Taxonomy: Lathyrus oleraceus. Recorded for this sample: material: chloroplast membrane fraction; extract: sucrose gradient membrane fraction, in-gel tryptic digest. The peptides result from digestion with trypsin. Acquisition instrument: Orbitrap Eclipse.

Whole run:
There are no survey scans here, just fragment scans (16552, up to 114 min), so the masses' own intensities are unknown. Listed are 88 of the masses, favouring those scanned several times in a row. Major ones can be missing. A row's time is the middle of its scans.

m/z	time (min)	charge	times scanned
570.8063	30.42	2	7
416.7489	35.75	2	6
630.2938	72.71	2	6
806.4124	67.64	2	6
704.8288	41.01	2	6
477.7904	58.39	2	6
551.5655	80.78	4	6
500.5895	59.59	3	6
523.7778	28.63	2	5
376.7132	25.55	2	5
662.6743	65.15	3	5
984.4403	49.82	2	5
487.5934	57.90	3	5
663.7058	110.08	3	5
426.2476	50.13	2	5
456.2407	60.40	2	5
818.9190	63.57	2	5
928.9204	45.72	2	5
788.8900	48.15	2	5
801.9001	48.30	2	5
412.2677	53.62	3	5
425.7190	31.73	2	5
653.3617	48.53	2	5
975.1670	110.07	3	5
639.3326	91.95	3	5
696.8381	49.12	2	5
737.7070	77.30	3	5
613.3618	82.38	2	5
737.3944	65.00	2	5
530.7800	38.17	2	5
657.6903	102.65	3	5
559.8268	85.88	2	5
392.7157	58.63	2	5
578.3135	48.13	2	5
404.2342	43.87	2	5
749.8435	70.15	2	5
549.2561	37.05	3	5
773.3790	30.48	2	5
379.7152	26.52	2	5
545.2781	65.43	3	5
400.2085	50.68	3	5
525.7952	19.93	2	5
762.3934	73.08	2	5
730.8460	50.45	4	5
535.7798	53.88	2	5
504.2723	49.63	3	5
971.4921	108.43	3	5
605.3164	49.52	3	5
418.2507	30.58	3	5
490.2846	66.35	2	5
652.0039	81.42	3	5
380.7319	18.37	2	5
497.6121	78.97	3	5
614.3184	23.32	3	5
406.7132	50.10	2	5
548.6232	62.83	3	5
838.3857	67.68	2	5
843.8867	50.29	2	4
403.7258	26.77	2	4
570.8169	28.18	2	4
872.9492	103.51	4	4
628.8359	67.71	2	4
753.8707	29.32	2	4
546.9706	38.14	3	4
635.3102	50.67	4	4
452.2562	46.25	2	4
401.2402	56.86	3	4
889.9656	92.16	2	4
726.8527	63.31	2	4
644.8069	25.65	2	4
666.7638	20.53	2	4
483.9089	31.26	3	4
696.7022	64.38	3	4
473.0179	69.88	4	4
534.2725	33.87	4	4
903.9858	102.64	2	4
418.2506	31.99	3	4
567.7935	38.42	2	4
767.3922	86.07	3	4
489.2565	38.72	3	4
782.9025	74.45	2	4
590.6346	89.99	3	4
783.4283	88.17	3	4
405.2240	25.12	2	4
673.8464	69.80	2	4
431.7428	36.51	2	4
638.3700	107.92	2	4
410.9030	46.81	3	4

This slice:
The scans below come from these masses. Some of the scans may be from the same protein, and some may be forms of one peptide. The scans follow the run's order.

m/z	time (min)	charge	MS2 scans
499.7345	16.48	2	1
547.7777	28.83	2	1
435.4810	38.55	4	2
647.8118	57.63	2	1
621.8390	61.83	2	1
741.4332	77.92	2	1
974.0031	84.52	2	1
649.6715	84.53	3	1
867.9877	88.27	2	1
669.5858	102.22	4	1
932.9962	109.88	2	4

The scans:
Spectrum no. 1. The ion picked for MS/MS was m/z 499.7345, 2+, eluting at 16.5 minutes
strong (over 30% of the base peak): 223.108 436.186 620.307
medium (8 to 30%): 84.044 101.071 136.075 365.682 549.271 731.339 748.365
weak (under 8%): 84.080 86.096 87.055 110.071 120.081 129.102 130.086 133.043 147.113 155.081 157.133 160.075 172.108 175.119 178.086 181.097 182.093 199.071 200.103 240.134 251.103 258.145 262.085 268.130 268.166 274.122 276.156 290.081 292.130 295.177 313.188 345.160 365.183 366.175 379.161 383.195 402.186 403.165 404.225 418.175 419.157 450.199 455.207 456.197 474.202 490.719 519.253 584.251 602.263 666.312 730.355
Assignment: SYQAIC[Carbamidomethyl]EK, confident, 99%
From: Uroporphyrinogen decarboxylase (KIW84_053866, A0A9D4WWA2)
Assignments: {"147.11": "y1", "276.16": "y2", "436.19": "y3", "549.27": "y4", "620.31": "y5", "748.37": "y6", "251.10": "b2", "379.16": "b3", "450.20": "b4", "129.10": "y1-18", "130.09": "y1-17", "258.15": "y2-18", "418.18": "y3-18", "419.16": "y3-17", "730.36": "y6-18", "731.34": "y6-17", "365.68": "y6-18^2+", "366.18": "y6-17^2+", "223.11": "a2", "172.11": "QA-28 internal", "200.10": "QA internal", "262.09": "C[Carbamidomethyl]E-28 internal", "274.12": "IC[Carbamidomethyl] internal", "290.08": "C[Carbamidomethyl]E internal", "292.13": "YQ internal", "313.19": "QAI internal", "345.16": "AIC[Carbamidomethyl] internal", "403.17": "IC[Carbamidomethyl]E internal", "474.20": "AIC[Carbamidomethyl]E internal", "84.04": "immonium E-18", "84.08": "immonium K-17", "86.10": "immonium L/I", "101.07": "immonium Q", "133.04": "immonium C(cam)", "136.08": "immonium Y"}

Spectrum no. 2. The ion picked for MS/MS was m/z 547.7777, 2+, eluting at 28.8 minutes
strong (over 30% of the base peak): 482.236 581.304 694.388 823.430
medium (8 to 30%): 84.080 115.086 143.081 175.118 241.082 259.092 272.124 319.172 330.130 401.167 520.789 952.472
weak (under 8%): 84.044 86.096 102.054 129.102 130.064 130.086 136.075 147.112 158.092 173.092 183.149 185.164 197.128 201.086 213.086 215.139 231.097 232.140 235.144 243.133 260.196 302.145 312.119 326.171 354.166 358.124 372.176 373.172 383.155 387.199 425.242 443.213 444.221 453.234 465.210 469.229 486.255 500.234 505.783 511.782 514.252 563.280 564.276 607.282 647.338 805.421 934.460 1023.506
Assignment: AAEEIVYSGR, confident, 99%
From: ATP-dependent zinc metalloprotease FTSH 7 (KIW84_011674, A0A9D5BFK3)
Assignments: {"175.12": "y1", "232.14": "y2", "319.17": "y3", "482.24": "y4", "581.30": "y5", "694.39": "y6", "823.43": "y7", "952.47": "y8", "1023.51": "y9", "143.08": "b2", "272.12": "b3", "401.17": "b4", "514.25": "b5", "158.09": "y1-17", "302.15": "y3-17", "465.21": "y4-17", "564.28": "y5-17", "805.42": "y7-18", "934.46": "y8-18", "383.16": "b4-18", "115.09": "a2", "373.17": "a4", "486.26": "a5", "173.09": "AE-28 internal", "201.09": "AE internal", "215.14": "EI-28 internal", "231.10": "EE-28 internal", "241.08": "EE-18 internal", "243.13": "EI internal", "259.09": "EE internal", "312.12": "AEE-18 internal", "330.13": "AEE internal", "354.17": "EEI-18 internal", "372.18": "EEI internal", "443.21": "AEEI internal", "84.04": "immonium E-18", "86.10": "immonium L/I", "102.05": "immonium E", "136.08": "immonium Y"}

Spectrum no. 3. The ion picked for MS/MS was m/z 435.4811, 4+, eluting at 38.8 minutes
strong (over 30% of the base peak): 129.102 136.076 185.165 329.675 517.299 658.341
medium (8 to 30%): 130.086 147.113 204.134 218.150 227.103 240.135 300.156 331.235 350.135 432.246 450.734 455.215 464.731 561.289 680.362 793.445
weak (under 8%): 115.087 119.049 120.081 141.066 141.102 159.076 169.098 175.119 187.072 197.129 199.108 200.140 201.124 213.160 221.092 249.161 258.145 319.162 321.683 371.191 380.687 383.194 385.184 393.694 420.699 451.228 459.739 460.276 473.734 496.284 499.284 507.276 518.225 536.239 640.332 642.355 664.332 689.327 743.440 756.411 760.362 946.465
Assignment: EKYDKNPALYGELAK, confident, 99%
From: Carbonic anhydrase, chloroplastic (P17067)
Assignments: {"147.11": "y1", "218.15": "y2", "331.24": "y3", "460.28": "y4", "517.30": "y5", "680.36": "y6", "793.45": "y7", "258.15": "b2", "536.24": "b4", "664.33": "b5", "946.47": "b8", "473.73": "b8^2+", "129.10": "y1-18", "130.09": "y1-17", "200.14": "y2-18", "201.12": "y2-17", "499.28": "y5-18", "240.14": "b2-18", "518.23": "b4-18", "760.36": "b6-18", "380.69": "b6-18^2+", "464.73": "b8-18^2+", "141.10": "PA-28 internal", "159.08": "GE-28 internal", "169.10": "PA internal", "187.07": "GE internal", "221.09": "YG internal", "300.16": "GEL internal", "350.14": "YGE internal", "371.19": "GELA internal", "136.08": "immonium Y"}

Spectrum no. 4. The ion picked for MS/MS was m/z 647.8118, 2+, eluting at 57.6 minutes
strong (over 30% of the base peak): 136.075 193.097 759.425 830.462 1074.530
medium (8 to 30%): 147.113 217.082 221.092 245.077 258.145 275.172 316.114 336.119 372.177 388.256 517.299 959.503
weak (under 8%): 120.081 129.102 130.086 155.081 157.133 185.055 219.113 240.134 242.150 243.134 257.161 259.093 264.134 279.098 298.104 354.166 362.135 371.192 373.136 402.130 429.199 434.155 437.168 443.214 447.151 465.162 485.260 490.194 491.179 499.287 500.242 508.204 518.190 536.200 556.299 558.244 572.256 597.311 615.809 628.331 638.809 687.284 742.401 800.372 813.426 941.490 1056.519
Assignment: GYDEAIEELQK, confident, 99%
From: Carbonic anhydrase, chloroplastic (P17067)
Assignments: {"147.11": "y1", "275.17": "y2", "388.26": "y3", "517.30": "y4", "759.43": "y6", "830.46": "y7", "959.50": "y8", "1074.53": "y9", "221.09": "b2", "336.12": "b3", "465.16": "b4", "536.20": "b5", "129.10": "y1-18", "130.09": "y1-17", "257.16": "y2-18", "258.15": "y2-17", "499.29": "y4-18", "628.33": "y5-18", "742.40": "y6-17", "941.49": "y8-18", "1056.52": "y9-18", "447.15": "b4-18", "518.19": "b5-18", "193.10": "a2", "437.17": "a4", "508.20": "a5", "638.81": "parent-18^2+", "217.08": "DE-28 internal", "242.15": "LQ internal", "243.13": "IE internal", "245.08": "DE internal", "259.09": "EE internal", "279.10": "YD internal", "298.10": "DEA-18 internal", "316.11": "DEA internal", "354.17": "IEE-18 internal", "371.19": "ELQ internal", "372.18": "IEE internal", "429.20": "DEAI internal", "443.21": "EAIE internal", "485.26": "IEEL internal", "136.08": "immonium Y"}

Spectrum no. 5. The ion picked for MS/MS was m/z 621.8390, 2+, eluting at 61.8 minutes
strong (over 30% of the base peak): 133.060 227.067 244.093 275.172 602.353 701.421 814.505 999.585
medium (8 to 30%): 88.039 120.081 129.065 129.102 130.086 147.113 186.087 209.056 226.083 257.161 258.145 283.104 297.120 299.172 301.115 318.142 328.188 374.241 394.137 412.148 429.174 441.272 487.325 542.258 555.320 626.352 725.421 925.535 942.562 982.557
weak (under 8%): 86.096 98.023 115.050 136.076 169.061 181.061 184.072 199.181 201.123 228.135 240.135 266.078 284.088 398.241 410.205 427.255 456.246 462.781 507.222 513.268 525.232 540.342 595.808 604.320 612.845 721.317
Assignment: DQGQLVDLVQK, confident, 99%
From: ATP-dependent zinc metalloprotease FTSH 7 (KIW84_011674, A0A9D5BFK3)
Assignments: {"147.11": "y1", "275.17": "y2", "374.24": "y3", "487.33": "y4", "602.35": "y5", "701.42": "y6", "814.51": "y7", "942.56": "y8", "999.59": "y9", "244.09": "b2", "301.12": "b3", "429.17": "b4", "542.26": "b5", "129.10": "y1-18", "130.09": "y1-17", "257.16": "y2-18", "258.15": "y2-17", "925.54": "y8-17", "462.78": "y8-18^2+", "982.56": "y9-17", "555.32": "y10-18^2+", "226.08": "b2-18", "227.07": "b2-17", "283.10": "b3-18", "284.09": "b3-17", "412.15": "b4-17", "525.23": "b5-17", "88.04": "a1", "186.09": "QG internal", "228.14": "VQ internal", "299.17": "GQL internal", "328.19": "LVD internal", "398.24": "GQLV internal", "427.26": "VDLV internal", "441.27": "LVDL internal", "456.25": "QLVD internal", "86.10": "immonium L/I"}

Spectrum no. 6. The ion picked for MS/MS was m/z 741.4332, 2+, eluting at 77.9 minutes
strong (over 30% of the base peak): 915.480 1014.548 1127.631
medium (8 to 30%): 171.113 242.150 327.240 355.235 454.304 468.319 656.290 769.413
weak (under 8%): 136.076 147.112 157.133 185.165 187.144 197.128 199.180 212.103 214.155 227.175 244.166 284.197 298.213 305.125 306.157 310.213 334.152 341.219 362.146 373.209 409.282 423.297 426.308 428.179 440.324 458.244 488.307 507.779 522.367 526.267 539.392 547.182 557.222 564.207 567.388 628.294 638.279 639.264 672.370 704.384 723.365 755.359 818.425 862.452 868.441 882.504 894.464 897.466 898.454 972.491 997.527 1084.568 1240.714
Assignment: LGAIIVPNSEEVLK, confident, 99%
From: Acyl-activating enzyme 16 (KIW84_071919, A0A9D4ZWQ7)
Assignments: {"147.11": "y1", "488.31": "y4", "704.38": "y6", "818.43": "y7", "915.48": "y8", "458.24": "y8^2+", "1014.55": "y9", "507.78": "y9^2+", "1127.63": "y10", "1240.71": "y11", "171.11": "b2", "242.15": "b3", "355.24": "b4", "468.32": "b5", "567.39": "b6", "897.47": "y8-18", "898.45": "y8-17", "997.53": "y9-17", "214.16": "a3", "327.24": "a4", "440.32": "a5", "539.39": "a6", "197.13": "VP internal", "199.18": "II-28 internal", "212.10": "PN internal", "227.18": "II internal", "298.21": "AII internal", "310.21": "IVP internal", "423.30": "IIVP internal", "428.18": "PNSE internal", "557.22": "PNSEE internal", "656.29": "PNSEEV internal"}

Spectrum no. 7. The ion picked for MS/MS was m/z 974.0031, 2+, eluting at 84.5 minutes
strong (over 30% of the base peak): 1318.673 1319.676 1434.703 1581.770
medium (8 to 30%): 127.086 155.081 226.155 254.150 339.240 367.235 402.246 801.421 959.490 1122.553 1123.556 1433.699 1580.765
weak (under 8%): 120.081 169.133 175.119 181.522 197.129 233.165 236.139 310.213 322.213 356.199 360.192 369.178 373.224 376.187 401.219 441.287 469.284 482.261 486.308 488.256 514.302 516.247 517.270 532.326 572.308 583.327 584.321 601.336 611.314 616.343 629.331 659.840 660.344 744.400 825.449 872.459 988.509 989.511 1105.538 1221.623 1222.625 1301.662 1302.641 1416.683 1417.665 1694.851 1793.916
Assignment: GPVIFDPVYSAGQVDQVR, confident, 99%
From: Uroporphyrinogen decarboxylase (KIW84_053866, A0A9D4WWA2)
Assignments: {"175.12": "y1", "402.25": "y3", "517.27": "y4", "616.34": "y5", "744.40": "y6", "801.42": "y7", "872.46": "y8", "959.49": "y9", "1122.55": "y10", "1221.62": "y11", "611.31": "y11^2+", "1318.67": "y12", "659.84": "y12^2+", "1433.70": "y13", "1580.77": "y14", "155.08": "b2", "254.15": "b3", "367.24": "b4", "514.30": "b5", "629.33": "b6", "825.45": "b8", "988.51": "b9", "1416.68": "y13-17", "236.14": "b3-18", "127.09": "a2", "226.16": "a3", "339.24": "a4", "486.31": "a5", "601.34": "a6", "169.13": "PV-28 internal", "197.13": "PV internal", "310.21": "PVI internal", "360.19": "PVY internal", "376.19": "IFD internal", "572.31": "PVIFD internal", "120.08": "immonium F", "989.51": "b9 isotope", "1123.56": "y10 isotope", "1222.63": "y11 isotope"}

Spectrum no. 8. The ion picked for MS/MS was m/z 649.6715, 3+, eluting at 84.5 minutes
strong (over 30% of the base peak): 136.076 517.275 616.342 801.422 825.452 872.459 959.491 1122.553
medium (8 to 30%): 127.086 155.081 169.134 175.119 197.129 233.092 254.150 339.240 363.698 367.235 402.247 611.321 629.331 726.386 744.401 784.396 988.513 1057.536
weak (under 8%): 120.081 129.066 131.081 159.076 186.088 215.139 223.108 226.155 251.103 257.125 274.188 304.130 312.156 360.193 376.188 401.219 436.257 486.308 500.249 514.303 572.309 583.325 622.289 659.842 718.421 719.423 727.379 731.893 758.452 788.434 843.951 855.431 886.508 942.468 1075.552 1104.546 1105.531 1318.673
The same neutral mass as scan 7, at another charge and at about the same time. The peaks in common include scan 7's y6, y7, y8, y9, y10, y11^2+, y12 and y12^2+.
Assignment: GPVIFDPVYSAGQVDQVR, confident, 99%
From: Uroporphyrinogen decarboxylase (KIW84_053866, A0A9D4WWA2)
Assignments: {"175.12": "y1", "274.19": "y2", "402.25": "y3", "517.28": "y4", "616.34": "y5", "744.40": "y6", "801.42": "y7", "401.22": "y7^2+", "872.46": "y8", "959.49": "y9", "1122.55": "y10", "611.32": "y11^2+", "1318.67": "y12", "659.84": "y12^2+", "155.08": "b2", "254.15": "b3", "367.24": "b4", "514.30": "b5", "629.33": "b6", "726.39": "b7", "825.45": "b8", "988.51": "b9", "1075.55": "b10", "500.25": "y4-17", "727.38": "y6-17", "363.70": "y6-18^2+", "784.40": "y7-17", "855.43": "y8-17", "942.47": "y9-17", "1104.55": "y10-18", "1105.53": "y10-17", "1057.54": "b10-18", "127.09": "a2", "226.16": "a3", "339.24": "a4", "486.31": "a5", "129.07": "AG internal", "131.08": "SA-28 internal", "159.08": "SA internal", "169.13": "PV-28 internal", "186.09": "GQ internal", "197.13": "PV internal", "223.11": "YS-28 internal", "233.09": "YS-18 internal", "251.10": "YS internal", "257.13": "AGQ internal", "312.16": "DPV internal", "360.19": "PVY internal", "376.19": "IFD internal", "572.31": "PVIFD internal", "120.08": "immonium F", "136.08": "immonium Y"}

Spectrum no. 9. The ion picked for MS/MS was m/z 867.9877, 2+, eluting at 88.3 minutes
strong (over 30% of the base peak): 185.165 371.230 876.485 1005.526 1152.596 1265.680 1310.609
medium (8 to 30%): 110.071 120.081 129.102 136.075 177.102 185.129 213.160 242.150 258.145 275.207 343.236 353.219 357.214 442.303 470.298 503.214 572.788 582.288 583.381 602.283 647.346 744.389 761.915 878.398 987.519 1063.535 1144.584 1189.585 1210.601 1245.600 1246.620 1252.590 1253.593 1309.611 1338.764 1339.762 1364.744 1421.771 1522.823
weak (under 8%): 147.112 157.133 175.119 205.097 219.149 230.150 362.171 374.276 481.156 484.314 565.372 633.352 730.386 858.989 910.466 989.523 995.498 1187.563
Assignment: VLTGVLFEPFEEVKK, confident, 99%
From: a variant or close relative of Ferritin (KIW84_021039, A0A9D4Y7B2)
Assignments: {"147.11": "y1", "275.21": "y2", "374.28": "y3", "876.49": "y7", "1005.53": "y8", "1152.60": "y9", "1265.68": "y10", "633.35": "y10^2+", "1364.74": "y11", "1421.77": "y12", "1522.82": "y13", "761.92": "y13^2+", "213.16": "b2", "371.23": "b4", "470.30": "b5", "583.38": "b6", "129.10": "y1-18", "987.52": "y8-18", "353.22": "b4-18", "565.37": "b6-18", "185.17": "a2", "343.24": "a4", "442.30": "a5", "858.99": "parent-18^2+", "258.15": "TGV internal", "357.21": "EVK internal", "503.21": "EPFE internal", "602.28": "PFEEV internal", "120.08": "immonium F"}

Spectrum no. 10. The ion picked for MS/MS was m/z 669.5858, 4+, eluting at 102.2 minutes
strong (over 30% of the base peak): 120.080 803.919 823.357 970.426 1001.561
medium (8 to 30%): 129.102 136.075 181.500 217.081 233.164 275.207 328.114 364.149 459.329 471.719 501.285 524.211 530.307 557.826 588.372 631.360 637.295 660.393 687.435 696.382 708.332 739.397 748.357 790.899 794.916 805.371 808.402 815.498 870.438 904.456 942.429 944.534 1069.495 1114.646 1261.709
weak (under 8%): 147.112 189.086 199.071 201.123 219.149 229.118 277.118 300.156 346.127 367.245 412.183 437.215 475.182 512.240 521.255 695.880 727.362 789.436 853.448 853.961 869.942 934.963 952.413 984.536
Assignment: N[Deamidated]GDVHLADFVESEFLGEQVEAIKK, probable, 95%
From: Ferritin (KIW84_021039, A0A9D4Y7B2)
Assignments: {"147.11": "y1", "275.21": "y2", "459.33": "y4", "588.37": "y5", "687.44": "y6", "815.50": "y7", "944.53": "y8", "1001.56": "y9", "501.29": "y9^2+", "1114.65": "y10", "557.83": "y10^2+", "1261.71": "y11", "631.36": "y11^2+", "695.88": "y12^2+", "739.40": "y13^2+", "803.92": "y14^2+", "853.45": "y15^2+", "524.21": "b5", "637.30": "b6", "708.33": "b7", "823.36": "b8", "412.18": "b8^2+", "970.43": "b9", "1069.50": "b10", "129.10": "y1-18", "984.54": "y9-17", "794.92": "y14-18^2+", "952.41": "b9-18", "942.43": "a9", "189.09": "ES-28 internal", "199.07": "ES-18 internal", "201.12": "VE-28 internal", "217.08": "ES internal", "229.12": "VE internal", "277.12": "EF internal", "300.16": "LAD internal", "328.11": "ESE-18 internal", "346.13": "ESE internal", "364.15": "SEF internal", "437.22": "HLAD internal", "120.08": "immonium F"}

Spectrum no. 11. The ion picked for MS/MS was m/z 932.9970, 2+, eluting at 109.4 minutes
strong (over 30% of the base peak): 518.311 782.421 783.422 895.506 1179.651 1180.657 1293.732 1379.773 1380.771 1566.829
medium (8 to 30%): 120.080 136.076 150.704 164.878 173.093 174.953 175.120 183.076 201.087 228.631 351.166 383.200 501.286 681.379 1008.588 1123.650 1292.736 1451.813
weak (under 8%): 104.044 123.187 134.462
Assignment: EAVN[Deamidated]ASLGNLLTYPFVR, possible, 45%; EAVNASLGN[Deamidated]LLTYPFVR, possible, 40%
From: Carbonic anhydrase, chloroplastic (P17067)
Assignments, taking the likeliest candidate: {"175.12": "y1", "518.31": "y4", "681.38": "y5", "782.42": "y6", "895.51": "y7", "1008.59": "y8", "1179.65": "y10", "1292.74": "y11", "1379.77": "y12", "783.42": "y14^2+", "201.09": "b2", "501.29": "y4-17", "183.08": "b2-18", "173.09": "a2", "120.08": "immonium F", "136.08": "immonium Y"}

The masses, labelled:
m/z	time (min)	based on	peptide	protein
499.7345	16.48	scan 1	SYQAIC[Carbamidomethyl]EK	Uroporphyrinogen decarboxylase (A0A9D4WWA2)
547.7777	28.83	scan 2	AAEEIVYSGR	ATP-dependent zinc metalloprotease FTSH 7 (A0A9D5BFK3)
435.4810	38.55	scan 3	EKYDKNPALYGELAK	Carbonic anhydrase, chloroplastic (P17067)
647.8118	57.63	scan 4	GYDEAIEELQK	Carbonic anhydrase, chloroplastic (P17067)
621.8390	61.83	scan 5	DQGQLVDLVQK	ATP-dependent zinc metalloprotease FTSH 7 (A0A9D5BFK3)
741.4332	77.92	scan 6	LGAIIVPNSEEVLK	Acyl-activating enzyme 16 (A0A9D4ZWQ7)
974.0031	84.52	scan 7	GPVIFDPVYSAGQVDQVR	Uroporphyrinogen decarboxylase (A0A9D4WWA2)
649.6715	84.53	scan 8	GPVIFDPVYSAGQVDQVR	Uroporphyrinogen decarboxylase (A0A9D4WWA2)
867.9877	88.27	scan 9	VLTGVLFEPFEEVKK	a variant or close relative of Ferritin (A0A9D4Y7B2)
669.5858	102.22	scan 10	N[Deamidated]GDVHLADFVESEFLGEQVEAIKK	Ferritin (A0A9D4Y7B2)
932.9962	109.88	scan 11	EAVN[Deamidated]ASLGNLLTYPFVR (site uncertain)	Carbonic anhydrase, chloroplastic (P17067)

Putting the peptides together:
- Scans 1, 7 and 8: 2 peptides of Uroporphyrinogen decarboxylase (KIW84_053866, A0A9D4WWA2). These scans cover residues 73-80 and 134-151 of its 385 residues.
- Scans 2 and 5: 2 peptides of ATP-dependent zinc metalloprotease FTSH 7 (KIW84_011674, A0A9D5BFK3). These scans cover residues 655-664 and 718-728 of its 801 residues.
- Scans 3, 4 and 11: 3 peptides of Carbonic anhydrase, chloroplastic (P17067). These scans cover residues 73-83, 134-148 and 275-291 of its 328 residues.
- Scans 9 and 10: 2 peptides of Ferritin (KIW84_021039, A0A9D4Y7B2) or of its close relatives.